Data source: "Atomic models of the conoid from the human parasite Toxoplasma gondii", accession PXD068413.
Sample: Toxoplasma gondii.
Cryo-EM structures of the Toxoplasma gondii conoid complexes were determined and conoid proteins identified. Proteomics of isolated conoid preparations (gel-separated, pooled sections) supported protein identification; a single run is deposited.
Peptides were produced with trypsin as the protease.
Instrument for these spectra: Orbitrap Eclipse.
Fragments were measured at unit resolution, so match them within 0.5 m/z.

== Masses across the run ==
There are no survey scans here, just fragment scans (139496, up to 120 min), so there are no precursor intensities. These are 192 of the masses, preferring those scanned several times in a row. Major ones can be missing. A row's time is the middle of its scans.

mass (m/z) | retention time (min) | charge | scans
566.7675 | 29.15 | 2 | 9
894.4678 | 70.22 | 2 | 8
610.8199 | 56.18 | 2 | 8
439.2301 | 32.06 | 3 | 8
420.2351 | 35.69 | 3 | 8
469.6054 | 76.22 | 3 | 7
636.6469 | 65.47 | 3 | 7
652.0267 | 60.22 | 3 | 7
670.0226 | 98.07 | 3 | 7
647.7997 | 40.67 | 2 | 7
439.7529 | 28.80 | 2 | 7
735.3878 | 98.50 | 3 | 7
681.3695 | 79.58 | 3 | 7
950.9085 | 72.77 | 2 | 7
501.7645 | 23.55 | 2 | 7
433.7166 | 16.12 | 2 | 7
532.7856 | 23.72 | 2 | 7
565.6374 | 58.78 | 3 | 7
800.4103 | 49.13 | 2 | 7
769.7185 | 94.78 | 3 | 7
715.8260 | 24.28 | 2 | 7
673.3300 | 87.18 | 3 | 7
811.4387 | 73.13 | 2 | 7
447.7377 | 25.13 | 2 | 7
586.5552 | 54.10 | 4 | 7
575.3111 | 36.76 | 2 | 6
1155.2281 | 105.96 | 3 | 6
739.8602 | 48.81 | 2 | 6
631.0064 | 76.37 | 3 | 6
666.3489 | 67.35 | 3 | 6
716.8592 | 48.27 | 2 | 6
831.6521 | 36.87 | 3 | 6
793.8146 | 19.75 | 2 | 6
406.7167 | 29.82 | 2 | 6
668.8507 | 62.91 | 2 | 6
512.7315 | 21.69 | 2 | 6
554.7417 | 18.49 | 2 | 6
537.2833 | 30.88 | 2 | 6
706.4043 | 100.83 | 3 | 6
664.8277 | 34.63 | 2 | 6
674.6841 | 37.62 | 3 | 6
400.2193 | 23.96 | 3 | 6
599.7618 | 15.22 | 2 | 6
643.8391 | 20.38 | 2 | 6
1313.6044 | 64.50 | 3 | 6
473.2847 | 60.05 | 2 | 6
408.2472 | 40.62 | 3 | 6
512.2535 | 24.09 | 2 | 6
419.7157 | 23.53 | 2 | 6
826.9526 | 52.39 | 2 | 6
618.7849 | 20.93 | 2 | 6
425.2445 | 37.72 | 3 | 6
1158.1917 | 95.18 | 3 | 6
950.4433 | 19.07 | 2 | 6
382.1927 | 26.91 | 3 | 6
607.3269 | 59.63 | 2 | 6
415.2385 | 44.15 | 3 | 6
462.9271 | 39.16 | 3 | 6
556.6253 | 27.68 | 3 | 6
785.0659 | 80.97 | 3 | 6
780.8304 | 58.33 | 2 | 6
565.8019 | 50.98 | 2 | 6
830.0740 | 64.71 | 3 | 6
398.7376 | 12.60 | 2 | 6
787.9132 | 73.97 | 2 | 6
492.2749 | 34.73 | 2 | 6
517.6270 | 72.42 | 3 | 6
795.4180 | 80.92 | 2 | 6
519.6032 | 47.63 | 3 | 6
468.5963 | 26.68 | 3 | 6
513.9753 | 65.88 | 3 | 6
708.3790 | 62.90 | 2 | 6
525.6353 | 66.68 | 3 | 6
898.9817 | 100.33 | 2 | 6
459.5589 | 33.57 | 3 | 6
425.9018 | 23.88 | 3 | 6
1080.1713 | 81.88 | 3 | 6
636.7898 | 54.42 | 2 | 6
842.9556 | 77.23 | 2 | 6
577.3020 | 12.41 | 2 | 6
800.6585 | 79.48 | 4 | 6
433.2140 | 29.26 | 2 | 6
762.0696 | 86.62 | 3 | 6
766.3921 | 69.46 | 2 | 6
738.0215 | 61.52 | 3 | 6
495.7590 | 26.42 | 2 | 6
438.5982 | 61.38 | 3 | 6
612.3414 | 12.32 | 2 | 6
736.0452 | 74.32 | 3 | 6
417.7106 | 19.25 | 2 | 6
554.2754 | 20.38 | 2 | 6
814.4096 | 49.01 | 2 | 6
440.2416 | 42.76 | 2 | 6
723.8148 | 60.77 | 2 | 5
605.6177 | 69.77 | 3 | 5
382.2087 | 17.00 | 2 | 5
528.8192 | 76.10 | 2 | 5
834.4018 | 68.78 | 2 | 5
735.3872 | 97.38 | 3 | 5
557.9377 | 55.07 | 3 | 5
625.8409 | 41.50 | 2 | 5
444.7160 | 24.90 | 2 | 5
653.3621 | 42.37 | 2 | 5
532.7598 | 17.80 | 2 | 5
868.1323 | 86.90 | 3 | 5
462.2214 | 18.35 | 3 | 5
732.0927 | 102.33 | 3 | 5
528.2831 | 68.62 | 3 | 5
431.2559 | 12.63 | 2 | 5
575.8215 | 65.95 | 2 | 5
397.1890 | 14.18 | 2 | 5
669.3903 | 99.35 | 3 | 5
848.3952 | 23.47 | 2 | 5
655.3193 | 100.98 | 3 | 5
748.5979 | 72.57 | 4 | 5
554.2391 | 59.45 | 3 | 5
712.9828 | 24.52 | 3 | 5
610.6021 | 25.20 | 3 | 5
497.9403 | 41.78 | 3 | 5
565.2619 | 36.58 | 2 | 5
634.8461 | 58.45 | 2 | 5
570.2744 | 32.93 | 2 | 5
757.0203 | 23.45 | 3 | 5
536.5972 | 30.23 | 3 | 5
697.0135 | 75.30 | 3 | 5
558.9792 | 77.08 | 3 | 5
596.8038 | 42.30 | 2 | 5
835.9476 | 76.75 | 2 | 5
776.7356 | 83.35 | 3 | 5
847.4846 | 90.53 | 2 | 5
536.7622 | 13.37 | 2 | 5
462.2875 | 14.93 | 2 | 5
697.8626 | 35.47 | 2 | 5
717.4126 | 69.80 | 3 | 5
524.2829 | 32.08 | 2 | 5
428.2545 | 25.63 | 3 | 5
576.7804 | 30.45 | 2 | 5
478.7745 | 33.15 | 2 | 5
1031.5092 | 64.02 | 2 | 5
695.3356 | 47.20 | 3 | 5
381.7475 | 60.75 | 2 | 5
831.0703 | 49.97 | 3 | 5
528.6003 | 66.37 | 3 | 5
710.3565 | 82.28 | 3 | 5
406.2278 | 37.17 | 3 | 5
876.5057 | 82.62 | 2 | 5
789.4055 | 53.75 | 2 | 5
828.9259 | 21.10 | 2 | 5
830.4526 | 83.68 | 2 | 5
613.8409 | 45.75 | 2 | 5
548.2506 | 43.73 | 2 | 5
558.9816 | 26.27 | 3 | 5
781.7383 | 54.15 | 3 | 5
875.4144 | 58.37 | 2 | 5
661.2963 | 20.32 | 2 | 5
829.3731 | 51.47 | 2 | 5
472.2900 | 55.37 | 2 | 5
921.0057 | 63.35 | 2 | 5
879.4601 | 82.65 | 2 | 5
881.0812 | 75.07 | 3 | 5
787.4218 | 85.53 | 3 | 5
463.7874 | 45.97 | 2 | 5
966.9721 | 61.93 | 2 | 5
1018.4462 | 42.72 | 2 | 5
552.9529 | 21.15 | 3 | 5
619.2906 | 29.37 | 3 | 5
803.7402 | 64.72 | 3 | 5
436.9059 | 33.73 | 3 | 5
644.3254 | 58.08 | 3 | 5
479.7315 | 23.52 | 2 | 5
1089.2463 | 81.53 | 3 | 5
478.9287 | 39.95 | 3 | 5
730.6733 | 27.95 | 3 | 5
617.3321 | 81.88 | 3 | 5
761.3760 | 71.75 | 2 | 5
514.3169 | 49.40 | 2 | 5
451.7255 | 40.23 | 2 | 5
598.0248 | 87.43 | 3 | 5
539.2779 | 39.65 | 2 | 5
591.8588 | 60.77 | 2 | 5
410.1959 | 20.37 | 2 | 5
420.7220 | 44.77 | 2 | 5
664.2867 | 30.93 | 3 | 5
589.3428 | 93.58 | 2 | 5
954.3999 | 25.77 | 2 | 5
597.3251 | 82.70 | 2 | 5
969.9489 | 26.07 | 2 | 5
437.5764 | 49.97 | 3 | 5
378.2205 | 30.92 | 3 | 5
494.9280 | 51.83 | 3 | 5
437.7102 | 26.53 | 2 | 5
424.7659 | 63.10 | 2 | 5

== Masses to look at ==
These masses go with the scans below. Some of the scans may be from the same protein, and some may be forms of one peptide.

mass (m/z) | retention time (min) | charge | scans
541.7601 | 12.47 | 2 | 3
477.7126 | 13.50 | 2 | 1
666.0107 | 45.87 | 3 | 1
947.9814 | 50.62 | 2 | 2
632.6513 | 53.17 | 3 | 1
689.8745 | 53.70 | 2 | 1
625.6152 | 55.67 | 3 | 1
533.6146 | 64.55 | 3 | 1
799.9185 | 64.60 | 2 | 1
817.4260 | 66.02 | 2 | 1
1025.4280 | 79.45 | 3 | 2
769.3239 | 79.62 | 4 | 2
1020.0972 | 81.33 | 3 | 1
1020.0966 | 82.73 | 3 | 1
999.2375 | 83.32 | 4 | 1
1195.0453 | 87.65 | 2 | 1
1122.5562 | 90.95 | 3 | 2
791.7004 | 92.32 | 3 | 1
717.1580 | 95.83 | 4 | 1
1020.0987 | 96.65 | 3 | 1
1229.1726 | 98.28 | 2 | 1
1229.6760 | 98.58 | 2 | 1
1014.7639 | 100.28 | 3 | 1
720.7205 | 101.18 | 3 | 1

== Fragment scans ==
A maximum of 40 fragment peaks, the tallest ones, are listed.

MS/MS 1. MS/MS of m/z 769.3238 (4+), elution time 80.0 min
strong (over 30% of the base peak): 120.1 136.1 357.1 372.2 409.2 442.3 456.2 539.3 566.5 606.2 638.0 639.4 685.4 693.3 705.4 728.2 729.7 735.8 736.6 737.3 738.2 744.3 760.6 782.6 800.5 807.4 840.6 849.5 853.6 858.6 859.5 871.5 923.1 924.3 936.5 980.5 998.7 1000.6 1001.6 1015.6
Fragment ions:
mz,ion
409.2,y3 +YAR
685.4,y5 +EM[+15.9949]
800.5,y6 +D
871.5,y7 +A
1000.6,y8 +E
639.4,b7
442.3,b9^2 +DE
998.7,b10 +D
858.6,b16^2
923.1,b17^2 +E
136.1,Y immonium
1001.6,y8 13C
Peptide call: EGGRPAADEDM[+15.9949]QEALEEMVEADEM[+15.9949]YAR
Confidence in the match: tentative, 55%
Other candidates: EGGRPAADEDMQEALEEM[+15.9949]VEADEM[+15.9949]YAR (doubtful, 30%)
Same sequence; the site is what is uncertain.
From: Calmodulin (TGME49_257680, A0A125YYD4)

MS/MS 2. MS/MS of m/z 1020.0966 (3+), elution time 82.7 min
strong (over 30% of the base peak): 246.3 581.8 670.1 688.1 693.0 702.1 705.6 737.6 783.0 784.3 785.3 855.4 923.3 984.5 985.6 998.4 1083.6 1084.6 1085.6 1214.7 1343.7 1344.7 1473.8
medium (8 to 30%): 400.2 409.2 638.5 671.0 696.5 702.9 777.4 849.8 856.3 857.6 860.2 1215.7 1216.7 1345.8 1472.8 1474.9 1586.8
Fragment ions:
mz,ion
246.3,y2 +AR
409.2,y3 +Y
784.3,y6 +DEM
855.4,y7 +A
984.5,y8 +E
1083.6,y9 +V
1214.7,y10 +M
1343.7,y11 +E
1472.8,y12 +E
400.2,b4
998.4,b10
702.1,b13^2 +M[+15.9949]QE
1473.8,b14 +A
737.6,b14^2
1586.8,b15 +L
923.3,b17^2 +EE
693.0,b13-18^2
849.8,b16-18^2 or b16-17^2
785.3,y6 13C
856.3,y7 13C
985.6,y8 13C
1084.6,y9 13C
1215.7,y10 13C
1474.9,b14 13C
Peptide call: EGGRPAADEDM[+15.9949]QEALEEMVEADEMYAR
Confidence in the match: confident, 99%
From: Calmodulin (TGME49_257680, A0A125YYD4)

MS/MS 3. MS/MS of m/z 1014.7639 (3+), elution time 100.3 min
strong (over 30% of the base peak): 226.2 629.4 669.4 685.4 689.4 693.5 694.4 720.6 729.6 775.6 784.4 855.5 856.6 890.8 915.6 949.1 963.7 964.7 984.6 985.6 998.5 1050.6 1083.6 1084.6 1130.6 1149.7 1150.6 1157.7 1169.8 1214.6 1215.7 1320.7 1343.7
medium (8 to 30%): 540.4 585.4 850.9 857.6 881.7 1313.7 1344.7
Against scan 2, the neutral mass is about 16.00 Da lighter. Shared peaks include that scan's b10, y6, y7, y8, y9, y10 and y11. Shifted by that mass, divided by the ion's charge: that scan's b14^2 to 729.6.
Fragment ions:
mz,ion
540.4,y4
669.4,y5 +E
784.4,y6 +D
855.5,y7 +A
984.6,y8 +E
1083.6,y9 +V
1214.6,y10 +M
1343.7,y11 +E
998.5,b10
629.4,b12^2 +MQ
729.6,b14^2 +EA
226.2,b3-18
720.6,b14-18^2
856.6,y7 13C
985.6,y8 13C
1084.6,y9 13C
1215.7,y10 13C
1344.7,y11 13C
Peptide call: EGGRPAADEDMQEALEEMVEADEMYAR
Confidence in the match: fairly confident, 90%
From: Calmodulin (TGME49_257680, A0A125YYD4)

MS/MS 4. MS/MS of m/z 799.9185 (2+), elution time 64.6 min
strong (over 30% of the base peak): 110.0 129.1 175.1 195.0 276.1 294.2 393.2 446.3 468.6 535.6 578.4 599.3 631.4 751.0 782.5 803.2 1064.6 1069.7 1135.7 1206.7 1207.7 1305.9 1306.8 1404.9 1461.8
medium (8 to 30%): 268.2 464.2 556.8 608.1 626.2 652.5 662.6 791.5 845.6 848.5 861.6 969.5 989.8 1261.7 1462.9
Fragment ions:
mz,ion
175.1,y1 +R
446.3,y4 +GTL
803.2,y7 +ELD
1064.6,y9 +FN
1135.7,y10 +A
1206.7,y11 +A
1305.9,y12 +V
1404.9,y13 +V
1461.8,y14 +G
195.0,b2 +HG
294.2,b3 +V
393.2,b4 +V
464.2,b5 +A
535.6,b6 +A
276.1,b3-18
1207.7,y11 13C
1306.8,y12 13C
1462.9,y14 13C
Peptide call: HGVVAAFNELDGTLR
Confidence in the match: confident, 99%
From: ER membrane protein complex subunit 1 (TGRH88_033760, A0A7J6K715)

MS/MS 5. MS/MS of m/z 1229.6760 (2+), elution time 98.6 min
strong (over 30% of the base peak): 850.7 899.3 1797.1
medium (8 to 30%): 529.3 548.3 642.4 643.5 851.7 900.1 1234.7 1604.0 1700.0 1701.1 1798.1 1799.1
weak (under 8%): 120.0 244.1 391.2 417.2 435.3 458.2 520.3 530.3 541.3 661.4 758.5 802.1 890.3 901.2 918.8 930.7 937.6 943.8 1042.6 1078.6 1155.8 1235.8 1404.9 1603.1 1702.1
Fragment ions:
mz,ion
529.3,y5
642.4,y6 +L
918.8,y8 +YI
1234.7,y11 +SQT
1404.9,y13 +GI
1603.1,y15 +PT
802.1,y15^2
1700.0,y16 +P
850.7,y16^2
1797.1,y17 +P
899.3,y17^2
548.3,b5
661.4,b6 +L
758.5,b7 +P
890.3,y17-18^2
244.1,a3
391.2,a4
520.3,a5
120.0,F immonium
1235.8,y11 13C
1701.1,y16 13C
1798.1,y17 13C
Peptide call: LTGFELPPPTGISQTYILPTGVR via the M+1 peak
Confidence in the match: fairly confident, 90%
From: ER membrane protein complex subunit 1 (TGRH88_033760, A0A7J6K715)

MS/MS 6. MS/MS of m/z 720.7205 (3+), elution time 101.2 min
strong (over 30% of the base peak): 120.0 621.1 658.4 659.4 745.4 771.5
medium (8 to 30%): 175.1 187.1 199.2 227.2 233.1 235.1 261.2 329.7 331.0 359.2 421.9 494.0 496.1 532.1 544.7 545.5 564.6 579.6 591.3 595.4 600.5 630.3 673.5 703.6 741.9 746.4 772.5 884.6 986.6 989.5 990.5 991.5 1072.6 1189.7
Fragment ions:
mz,ion
175.1,y1 +R
658.4,y6
329.7,y6^2
771.5,y7 +L
884.6,y8 +L
1072.6,y10 +ST
745.4,b6
421.9,b7^2 +P
989.5,b8 +F
544.7,b9^2 +V
120.0,F immonium
659.4,y6 13C
746.4,b6 13C
772.5,y7 13C
Peptide call: RDWSSLPFVSTLLPSGLER
Confidence in the match: confident, 99%
From: ER membrane protein complex subunit 1 (TGRH88_033760, A0A7J6K715)

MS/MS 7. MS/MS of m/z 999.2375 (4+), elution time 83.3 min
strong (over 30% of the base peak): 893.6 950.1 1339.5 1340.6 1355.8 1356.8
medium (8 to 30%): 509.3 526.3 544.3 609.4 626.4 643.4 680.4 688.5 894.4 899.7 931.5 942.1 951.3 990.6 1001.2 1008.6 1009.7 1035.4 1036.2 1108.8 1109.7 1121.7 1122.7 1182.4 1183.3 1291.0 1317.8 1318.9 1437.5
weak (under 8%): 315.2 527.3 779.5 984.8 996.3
Fragment ions:
mz,ion
899.7,y17^2
950.1,y18^2 +T
1035.4,y20^2 +AV
1108.8,y21^2 +F
1182.4,y22^2 +F
1291.0,y24^2 +GC[+57.0215]
1339.5,y25^2 +P
893.6,y25^3
1437.5,y27^2 +PV
996.3,y28^3 +L
1008.6,b11
1121.7,b12 +L
1317.8,b14 +PV
315.2,y3-18
1122.7,b12 13C
1318.9,b14 13C
Peptide call: SASAPSVHVTALPVPGC[+57.0215]FFAVTGEDSQTTIYRGEGAGEK
Confidence in the match: fairly confident, 90%
From: ER membrane protein complex subunit 1 (TGRH88_033760, A0A7J6K715)

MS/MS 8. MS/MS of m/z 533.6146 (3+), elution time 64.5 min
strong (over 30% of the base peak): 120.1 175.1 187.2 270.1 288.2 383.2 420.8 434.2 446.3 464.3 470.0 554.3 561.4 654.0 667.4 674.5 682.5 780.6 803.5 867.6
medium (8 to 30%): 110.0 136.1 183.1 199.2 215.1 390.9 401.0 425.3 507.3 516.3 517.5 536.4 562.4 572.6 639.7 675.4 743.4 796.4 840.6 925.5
The same neutral mass as scan 4, in a different charge state and at about the same time. Shared peaks include scan 4's b5, y1, y4 and y7.
Fragment ions:
mz,ion
175.1,y1 +R
288.2,y2 +L
446.3,y4 +GT
561.4,y5 +D
674.5,y6 +L
803.5,y7 +E
464.3,b5
682.5,b7 +AF
796.4,b8 +N
925.5,b9 +E
120.1,F immonium
562.4,y5 13C
675.4,y6 13C
Peptide call: HGVVAAFNELDGTLR
Confidence in the match: confident, 99%
From: ER membrane protein complex subunit 1 (TGRH88_033760, A0A7J6K715)

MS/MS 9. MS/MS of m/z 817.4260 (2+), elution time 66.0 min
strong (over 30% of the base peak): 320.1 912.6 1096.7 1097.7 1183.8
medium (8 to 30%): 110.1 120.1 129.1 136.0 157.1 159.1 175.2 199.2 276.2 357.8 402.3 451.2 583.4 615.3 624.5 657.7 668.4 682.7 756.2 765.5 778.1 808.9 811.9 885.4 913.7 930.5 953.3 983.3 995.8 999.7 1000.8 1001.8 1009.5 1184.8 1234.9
Fragment ions:
mz,ion
175.2,y1 +R
276.2,y2 +T
615.3,y5 +PLE
912.6,y8 +PLS
999.7,y9 +S
1096.7,y10 +P
1183.8,y11 +S
583.4,y11-18^2
320.1,b3-18
913.7,y8 13C
1000.8,y9 13C
1097.7,y10 13C
1184.8,y11 13C
Peptide call: YSSLSPSPLSPLETR
Confidence in the match: confident, 99%
From: Uncharacterized protein (TGME49_313495, S8G2U8)

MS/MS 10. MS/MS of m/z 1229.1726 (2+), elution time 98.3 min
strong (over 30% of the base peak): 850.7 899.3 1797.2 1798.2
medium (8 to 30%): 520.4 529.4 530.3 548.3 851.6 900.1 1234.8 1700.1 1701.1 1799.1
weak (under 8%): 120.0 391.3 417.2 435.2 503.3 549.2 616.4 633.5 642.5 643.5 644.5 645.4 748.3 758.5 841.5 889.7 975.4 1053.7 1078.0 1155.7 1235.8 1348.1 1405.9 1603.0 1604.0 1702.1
Fragment ions:
mz,ion
529.4,y5
642.5,y6 +L
1234.8,y11
1348.1,y12 +I
1603.0,y15 +PTG
1700.1,y16 +P
850.7,y16^2
1797.2,y17 +P
899.3,y17^2
548.3,b5
758.5,b7 +LP
1053.7,b10 +PPT
841.5,y16-18^2
391.3,a4
520.4,a5
633.5,a6
549.2,b5 13C
1235.8,y11 13C
1604.0,y15 13C
1701.1,y16 13C
1798.2,y17 13C
Peptide call: LTGFELPPPTGISQTYILPTGVR
Confidence in the match: fairly confident, 90%
From: ER membrane protein complex subunit 1 (TGRH88_033760, A0A7J6K715)

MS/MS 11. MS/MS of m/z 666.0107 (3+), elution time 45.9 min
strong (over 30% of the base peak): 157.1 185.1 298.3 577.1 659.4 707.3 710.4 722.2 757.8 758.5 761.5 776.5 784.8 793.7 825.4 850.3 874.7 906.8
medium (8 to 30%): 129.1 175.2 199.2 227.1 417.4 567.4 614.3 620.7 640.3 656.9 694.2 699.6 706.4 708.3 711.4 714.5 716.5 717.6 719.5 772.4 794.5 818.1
Fragment ions:
mz,ion
175.2,y1 +R
577.1,y9^2
620.7,y10^2 +S
707.3,y12^2 +SS
757.8,y13^2 +T
793.7,y14^2 +A
850.3,y15^2 +L
906.8,y16^2 +L
185.1,b2 +AI
298.3,b3 +L
157.1,a2 or y1-18
Peptide call: AILLATSSSHQIYTM[+15.9949]STR
Confidence in the match: fairly confident, 90%
From: ER membrane protein complex subunit 1 (TGRH88_033760, A0A7J6K715)

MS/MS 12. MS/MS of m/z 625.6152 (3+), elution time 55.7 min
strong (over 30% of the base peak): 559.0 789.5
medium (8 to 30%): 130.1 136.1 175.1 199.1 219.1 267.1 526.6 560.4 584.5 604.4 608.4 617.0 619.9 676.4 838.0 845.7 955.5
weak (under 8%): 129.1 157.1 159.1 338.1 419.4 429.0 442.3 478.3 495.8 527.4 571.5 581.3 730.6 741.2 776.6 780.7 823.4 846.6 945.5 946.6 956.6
Fragment ions: no assignments
Peptide call: no confident match

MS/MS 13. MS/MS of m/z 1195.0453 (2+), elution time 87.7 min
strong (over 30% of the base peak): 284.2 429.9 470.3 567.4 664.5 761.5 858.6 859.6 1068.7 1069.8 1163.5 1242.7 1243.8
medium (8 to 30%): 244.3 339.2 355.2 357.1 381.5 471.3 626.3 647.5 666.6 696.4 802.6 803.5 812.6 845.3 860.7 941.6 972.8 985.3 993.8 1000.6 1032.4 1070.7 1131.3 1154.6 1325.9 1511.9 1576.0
Fragment ions:
mz,ion
244.3,y2 +PK
470.3,y4 +PE
626.3,y5 +R
812.6,y6 +W
941.6,y7 +E
1242.7,y10 +PGF
1576.0,y12 +WM[+15.9949]
357.1,b3 +ELN
1000.6,b7
355.2,y3-18
339.2,b3-18
1243.8,y10 13C
Peptide call: ELNYFM[+15.9949]WM[+15.9949]PGFEWRPEPK
Confidence in the match: confident, 99%
From: Calmodulin (TGME49_257680, A0A125YYD4)

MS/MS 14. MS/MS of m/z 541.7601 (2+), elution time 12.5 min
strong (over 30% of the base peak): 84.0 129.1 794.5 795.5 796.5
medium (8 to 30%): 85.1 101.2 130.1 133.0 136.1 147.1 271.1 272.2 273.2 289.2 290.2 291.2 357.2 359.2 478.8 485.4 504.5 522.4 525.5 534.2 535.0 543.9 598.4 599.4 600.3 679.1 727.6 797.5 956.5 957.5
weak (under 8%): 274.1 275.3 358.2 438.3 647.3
Fragment ions:
mz,ion
147.1,y1 +K
438.3,y3 +YQ
598.4,y4 +C[+57.0215]
794.5,y6 +PV
289.2,b2 +KC[+57.0215]
485.4,b4 +PV
129.1,y1-18
271.1,b2-18
272.2,b2-17
101.2,a1
136.1,Y immonium
Peptide call: KC[+57.0215]PVC[+57.0215]YQK
Confidence in the match: confident, 99%
From: Calmodulin (TGME49_257680, A0A125YYD4)

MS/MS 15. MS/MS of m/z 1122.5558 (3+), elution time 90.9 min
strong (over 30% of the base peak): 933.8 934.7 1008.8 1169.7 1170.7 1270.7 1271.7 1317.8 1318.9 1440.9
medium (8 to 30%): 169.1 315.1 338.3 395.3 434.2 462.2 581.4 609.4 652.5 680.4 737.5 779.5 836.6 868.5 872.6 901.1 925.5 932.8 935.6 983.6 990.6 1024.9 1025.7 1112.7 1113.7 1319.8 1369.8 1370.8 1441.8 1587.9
Fragment ions:
mz,ion
338.3,y2 +YR
868.5,y7
983.6,y8 +D
1112.7,y9 +E
1169.7,y10 +G
1270.7,y11 +T
1369.8,y12 +V
1440.9,y13 +A
1587.9,y14 +F
1024.9,y18^2
737.5,b8
836.6,b9 +V
1008.8,b11 +TA
1317.8,b14 +LPV
1113.7,y9 13C
1170.7,y10 13C
1271.7,y11 13C
1318.9,b14 13C
1370.8,y12 13C
1441.8,y13 13C
Peptide call: SASAPSVHVTALPVPGC[+57.0215]FFAVTGEDSQTTIYR
Confidence in the match: fairly confident, 90%
From: ER membrane protein complex subunit 1 (TGRH88_033760, A0A7J6K715)

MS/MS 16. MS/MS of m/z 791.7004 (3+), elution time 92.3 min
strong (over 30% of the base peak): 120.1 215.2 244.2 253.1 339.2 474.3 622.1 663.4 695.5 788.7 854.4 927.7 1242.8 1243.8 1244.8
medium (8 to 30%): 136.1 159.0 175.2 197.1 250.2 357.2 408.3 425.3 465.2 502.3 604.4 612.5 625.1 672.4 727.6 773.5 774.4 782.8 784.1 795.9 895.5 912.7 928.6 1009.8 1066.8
Against scan 13, the neutral mass is about 16.00 Da lighter. The peaks in common include that scan's b3, y2 and y10.
Fragment ions:
mz,ion
244.2,y2 +PK
1242.8,y10
622.1,y10^2
695.5,y11^2 +M[+15.9949]
788.7,y12^2 +W
854.4,y13^2 +M
927.7,y14^2 +F
357.2,b3 +ELN
339.2,b3-18
502.3,b4-18
215.2,a2
120.1,F immonium
136.1,Y immonium
159.0,W immonium
1243.8,y10 13C
Peptide call: ELNYFMWM[+15.9949]PGFEWRPEPK
Confidence in the match: fairly confident, 85%
From: Calmodulin (TGME49_257680, A0A125YYD4)

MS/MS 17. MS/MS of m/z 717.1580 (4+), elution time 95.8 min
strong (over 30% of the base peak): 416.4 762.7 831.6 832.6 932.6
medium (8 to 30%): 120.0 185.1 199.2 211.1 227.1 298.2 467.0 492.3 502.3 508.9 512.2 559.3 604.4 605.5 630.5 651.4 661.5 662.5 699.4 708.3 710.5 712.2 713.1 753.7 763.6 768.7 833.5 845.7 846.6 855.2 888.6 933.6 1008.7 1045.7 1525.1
Fragment ions:
mz,ion
492.3,y4
605.5,y5 +L
831.6,y7 +PE
416.4,y7^2
932.6,y8 +T
467.0,y8^2
1045.7,y9 +I
185.1,b2 +LA
502.3,b5 +M[+15.9949]AV
662.5,b13^2
712.2,b14^2 +V
762.7,b15^2 +T
753.7,b15-18^2
845.7,b17-18^2 or y24^3
120.0,F immonium
832.6,y7 13C
933.6,y8 13C
Peptide call: LAM[+15.9949]AVAQQRPLGAVTPSLITPELIFGR
Confidence in the match: fairly confident, 90%
From: ER membrane protein complex subunit 1 (TGRH88_033760, A0A7J6K715)

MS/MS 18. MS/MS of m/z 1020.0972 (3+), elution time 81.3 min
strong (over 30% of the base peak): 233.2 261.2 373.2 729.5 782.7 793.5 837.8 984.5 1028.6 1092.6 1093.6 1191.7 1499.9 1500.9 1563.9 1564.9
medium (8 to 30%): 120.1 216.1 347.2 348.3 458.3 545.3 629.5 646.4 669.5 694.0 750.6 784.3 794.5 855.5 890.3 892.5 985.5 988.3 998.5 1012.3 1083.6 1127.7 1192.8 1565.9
The same precursor as scan 2. A modification may sit on another residue here, which would move the fragments between the two sites. Shared peaks include that scan's b10, y6, y7, y8 and y9.
Fragment ions:
mz,ion
669.5,y5
784.3,y6 +D
855.5,y7 +A
984.5,y8 +E
1083.6,y9 +V
998.5,b10
629.5,b12^2 +MQ
694.0,b13^2 +E
729.5,b14^2 +A
988.3,b18^2
892.5,y15-18^2
216.1,a3
985.5,y8 13C
Peptide call: EGGRPAADEDMQEALEEM[+15.9949]VEADEMYAR
Confidence in the match: leaning, 80%
Other candidates: EGGRPAADEDM[+15.9949]QEALEEMVEADEMYAR (doubtful, 10%)
Same sequence; the site is what is uncertain.
From: Calmodulin (TGME49_257680, A0A125YYD4)

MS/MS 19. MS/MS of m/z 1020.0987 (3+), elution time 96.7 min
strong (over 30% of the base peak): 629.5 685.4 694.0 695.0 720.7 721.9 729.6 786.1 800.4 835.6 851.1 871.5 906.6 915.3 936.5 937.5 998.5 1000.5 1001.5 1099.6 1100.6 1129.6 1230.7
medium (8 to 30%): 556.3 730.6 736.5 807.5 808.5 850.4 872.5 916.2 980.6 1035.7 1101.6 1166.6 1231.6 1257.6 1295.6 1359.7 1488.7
Relative to scan 3, this peptide measures about 16.00 Da heavier. Recurring here: that scan's b10, b12^2 and b14^2. Shifted by that mass: that scan's y4 to 556.3, y5 to 685.4, y6 to 800.4, y7 to 871.5, y8 to 1000.5.
Fragment ions:
mz,ion
556.3,y4
685.4,y5 +E
800.4,y6 +D
871.5,y7 +A
1000.5,y8 +E
1099.6,y9 +V
1230.7,y10 +M
1359.7,y11 +E
1488.7,y12 +E
998.5,b10
1129.6,b11 +M
1257.6,b12 +Q
629.5,b12^2
694.0,b13^2 +E
729.6,b14^2 +A
786.1,b15^2 +L
850.4,b16^2 +E
915.3,b17^2 +E
736.5,b8-18
980.6,b18^2 or b10-18
872.5,y7 13C
1001.5,y8 13C
1100.6,y9 13C
1231.6,y10 13C
Peptide call: EGGRPAADEDMQEALEEMVEADEM[+15.9949]YAR
Confidence in the match: confident, 99%
From: Calmodulin (TGME49_257680, A0A125YYD4)

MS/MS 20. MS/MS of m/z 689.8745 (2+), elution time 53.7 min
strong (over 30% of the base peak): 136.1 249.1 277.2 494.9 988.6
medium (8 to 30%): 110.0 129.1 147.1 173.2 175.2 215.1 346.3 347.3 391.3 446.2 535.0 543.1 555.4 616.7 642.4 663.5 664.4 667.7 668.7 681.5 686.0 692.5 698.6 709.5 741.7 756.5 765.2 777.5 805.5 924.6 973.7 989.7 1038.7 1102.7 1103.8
Fragment ions:
mz,ion
147.1,y1 +K
347.3,y3 +VT
664.4,y6 +M[+15.9949]AV
777.5,y7 +L
988.6,y9 +PN
494.9,y9^2
1102.7,y10 +N
277.2,b2 +YI
391.3,b3 +N
129.1,y1-18
249.1,a2
446.2,y4 or y8^2
989.7,y9 13C
1103.8,y10 13C
Peptide call: YINPNLM[+15.9949]AVVTK
Confidence in the match: confident, 99%
From: ER membrane protein complex subunit 1 (TGRH88_033760, A0A7J6K715)

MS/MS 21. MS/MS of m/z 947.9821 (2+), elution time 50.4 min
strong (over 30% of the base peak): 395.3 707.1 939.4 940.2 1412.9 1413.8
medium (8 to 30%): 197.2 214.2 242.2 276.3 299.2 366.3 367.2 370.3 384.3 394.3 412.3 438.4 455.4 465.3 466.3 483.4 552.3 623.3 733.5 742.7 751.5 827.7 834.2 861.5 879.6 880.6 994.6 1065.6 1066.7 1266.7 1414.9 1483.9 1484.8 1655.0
Fragment ions:
mz,ion
276.3,y2 +EK
552.3,y4 +FE
623.3,y5 +A
751.5,y6 +Q
879.6,y7 +K
994.6,y8 +D
1065.6,y9 +A
1412.9,y12 +PSY
707.1,y12^2
1483.9,y13 +A
742.7,y13^2
827.7,y15^2 +GL
242.2,b2 +QL
299.2,b3 +G
412.3,b4 +L
483.4,b5 +A
861.5,y7-18
394.3,b4-18
395.3,b4-17
465.3,b5-18
466.3,b5-17
214.2,a2
384.3,a4
455.4,a5
733.5,y6-18 or y13-18^2
939.4,precursor-18^2
880.6,y7 13C
1413.8,y12 13C
1484.8,y13 13C
Peptide call: QLGLAPSYADKQAFEEK
Confidence in the match: confident, 99%
From: Calmodulin (TGME49_257680, A0A125YYD4)

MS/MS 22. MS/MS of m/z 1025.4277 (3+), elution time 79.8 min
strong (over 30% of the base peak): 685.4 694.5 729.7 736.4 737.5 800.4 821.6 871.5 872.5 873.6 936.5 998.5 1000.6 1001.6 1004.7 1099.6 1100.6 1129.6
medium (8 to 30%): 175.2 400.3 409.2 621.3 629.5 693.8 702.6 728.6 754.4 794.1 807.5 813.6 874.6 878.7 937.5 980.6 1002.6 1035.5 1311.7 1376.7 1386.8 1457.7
Against scan 19, this peptide measures about 15.99 Da heavier. Shared peaks include scan 19's b12^2, b13^2, b14^2, y5, y6, y7, y8 and y9.
Fragment ions:
mz,ion
175.2,y1 +R
409.2,y3 +YA
685.4,y5 +EM[+15.9949]
800.4,y6 +D
871.5,y7 +A
1000.6,y8 +E
1099.6,y9 +V
400.3,b4
754.4,b8
998.5,b10 +ED
1129.6,b11 +M
629.5,b12^2 +Q
1386.8,b13 +E
693.8,b13^2
1457.7,b14 +A
729.7,b14^2
621.3,b7-18
736.4,b8-18
737.5,b8-17
980.6,b10-18
1001.6,y8 13C
1100.6,y9 13C
Peptide call: EGGRPAADEDMQEALEEM[+15.9949]VEADEM[+15.9949]YAR
Confidence in the match: confident, 98%
From: Calmodulin (TGME49_257680, A0A125YYD4)

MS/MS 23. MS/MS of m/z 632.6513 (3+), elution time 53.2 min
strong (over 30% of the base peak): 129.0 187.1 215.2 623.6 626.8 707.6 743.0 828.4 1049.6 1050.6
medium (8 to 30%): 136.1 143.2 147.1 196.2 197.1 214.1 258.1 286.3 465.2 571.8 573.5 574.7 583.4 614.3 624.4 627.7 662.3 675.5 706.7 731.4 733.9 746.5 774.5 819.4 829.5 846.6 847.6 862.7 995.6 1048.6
Fragment ions:
mz,ion
147.1,y1 +K
623.6,y5
995.6,y8 +DKQ[+0.9840]
707.6,y12^2
743.0,y13^2 +A
828.4,y15^2 +GL
746.5,b14^2
129.0,y1-18
258.1,y2-18
733.9,y13-18^2
465.2,b5-18
214.1,a2
626.8,precursor-18^3
136.1,Y immonium
Peptide call: QLGLAPSYADKQ[+0.9840]AFEEK
Confidence in the match: leaning, 75%
From: Calmodulin (TGME49_257680, A0A125YYD4), if the peptide is right

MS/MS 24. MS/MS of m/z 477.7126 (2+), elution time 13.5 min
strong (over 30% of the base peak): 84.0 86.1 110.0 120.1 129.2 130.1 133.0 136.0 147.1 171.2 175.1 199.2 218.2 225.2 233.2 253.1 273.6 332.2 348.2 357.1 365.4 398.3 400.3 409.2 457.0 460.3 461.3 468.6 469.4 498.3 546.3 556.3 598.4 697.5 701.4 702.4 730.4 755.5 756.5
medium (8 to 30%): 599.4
Against scan 14, the neutral mass is about 128.09 Da lighter. Shared peaks include that scan's y1 and y4. Shifted by that mass: scan 14's b4 to 357.1 (b3 here).
Fragment ions:
mz,ion
147.1,y1 +K
598.4,y4 +C[+57.0215]YQ
697.5,y5 +V
357.1,b3 +C[+57.0215]PV
129.2,y1-18
133.0,a1
468.6,precursor-18^2
136.0,Y immonium
Peptide call: C[+57.0215]PVC[+57.0215]YQK
Confidence in the match: fairly confident, 85%
From: Calmodulin (TGME49_257680, A0A125YYD4)

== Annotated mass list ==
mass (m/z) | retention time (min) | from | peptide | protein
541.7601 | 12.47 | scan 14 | KC[+57.0215]PVC[+57.0215]YQK | Calmodulin (A0A125YYD4)
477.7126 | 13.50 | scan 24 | C[+57.0215]PVC[+57.0215]YQK | Calmodulin (A0A125YYD4)
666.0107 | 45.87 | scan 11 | AILLATSSSHQIYTM[+15.9949]STR | ER membrane protein complex subunit 1 (A0A7J6K715)
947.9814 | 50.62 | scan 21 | QLGLAPSYADKQAFEEK | Calmodulin (A0A125YYD4)
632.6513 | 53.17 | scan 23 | QLGLAPSYADKQ[+0.9840]AFEEK (uncertain) | Calmodulin (A0A125YYD4), if the peptide is right
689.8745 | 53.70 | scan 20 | YINPNLM[+15.9949]AVVTK | ER membrane protein complex subunit 1 (A0A7J6K715)
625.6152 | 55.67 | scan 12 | unknown | -
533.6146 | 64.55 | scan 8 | HGVVAAFNELDGTLR | ER membrane protein complex subunit 1 (A0A7J6K715)
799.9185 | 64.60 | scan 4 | HGVVAAFNELDGTLR | ER membrane protein complex subunit 1 (A0A7J6K715)
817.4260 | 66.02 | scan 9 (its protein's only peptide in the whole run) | YSSLSPSPLSPLETR | Uncharacterized protein (S8G2U8) (rests on one peptide)
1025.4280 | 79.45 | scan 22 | EGGRPAADEDMQEALEEM[+15.9949]VEADEM[+15.9949]YAR | Calmodulin (A0A125YYD4)
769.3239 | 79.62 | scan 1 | EGGRPAADEDM[+15.9949]QEALEEMVEADEM[+15.9949]YAR (site uncertain) | Calmodulin (A0A125YYD4)
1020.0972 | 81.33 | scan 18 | EGGRPAADEDMQEALEEM[+15.9949]VEADEMYAR (site uncertain) | Calmodulin (A0A125YYD4)
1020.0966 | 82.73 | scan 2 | EGGRPAADEDM[+15.9949]QEALEEMVEADEMYAR | Calmodulin (A0A125YYD4)
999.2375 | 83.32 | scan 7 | SASAPSVHVTALPVPGC[+57.0215]FFAVTGEDSQTTIYRGEGAGEK | ER membrane protein complex subunit 1 (A0A7J6K715)
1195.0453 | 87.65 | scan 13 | ELNYFM[+15.9949]WM[+15.9949]PGFEWRPEPK | Calmodulin (A0A125YYD4)
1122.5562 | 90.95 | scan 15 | SASAPSVHVTALPVPGC[+57.0215]FFAVTGEDSQTTIYR | ER membrane protein complex subunit 1 (A0A7J6K715)
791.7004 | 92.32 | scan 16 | ELNYFMWM[+15.9949]PGFEWRPEPK | Calmodulin (A0A125YYD4)
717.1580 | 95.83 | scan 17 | LAM[+15.9949]AVAQQRPLGAVTPSLITPELIFGR | ER membrane protein complex subunit 1 (A0A7J6K715)
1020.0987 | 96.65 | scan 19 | EGGRPAADEDMQEALEEMVEADEM[+15.9949]YAR | Calmodulin (A0A125YYD4)
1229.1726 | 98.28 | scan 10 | LTGFELPPPTGISQTYILPTGVR | ER membrane protein complex subunit 1 (A0A7J6K715)
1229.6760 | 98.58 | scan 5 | LTGFELPPPTGISQTYILPTGVR via the M+1 peak | ER membrane protein complex subunit 1 (A0A7J6K715)
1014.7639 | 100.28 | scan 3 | EGGRPAADEDMQEALEEMVEADEMYAR | Calmodulin (A0A125YYD4)
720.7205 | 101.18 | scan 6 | RDWSSLPFVSTLLPSGLER | ER membrane protein complex subunit 1 (A0A7J6K715)

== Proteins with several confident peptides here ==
- Scans 1, 2, 3, 13, 14, 16, 18, 19, 21, 22 and 24: 5 peptides of Calmodulin (TGME49_257680, A0A125YYD4). These scans cover residues 7-14, 28-45, 60-86 and 107-123 of its 213 residues. Scan 23 may belong here too.
- Scans 4, 5, 6, 7, 8, 10, 11, 15, 17 and 20: 8 peptides of ER membrane protein complex subunit 1 (TGRH88_033760, A0A7J6K715). These scans cover residues 101-115, 350-388, 475-501, 560-578, 1019-1030, 1123-1145 and 1160-1177 of its 1306 residues.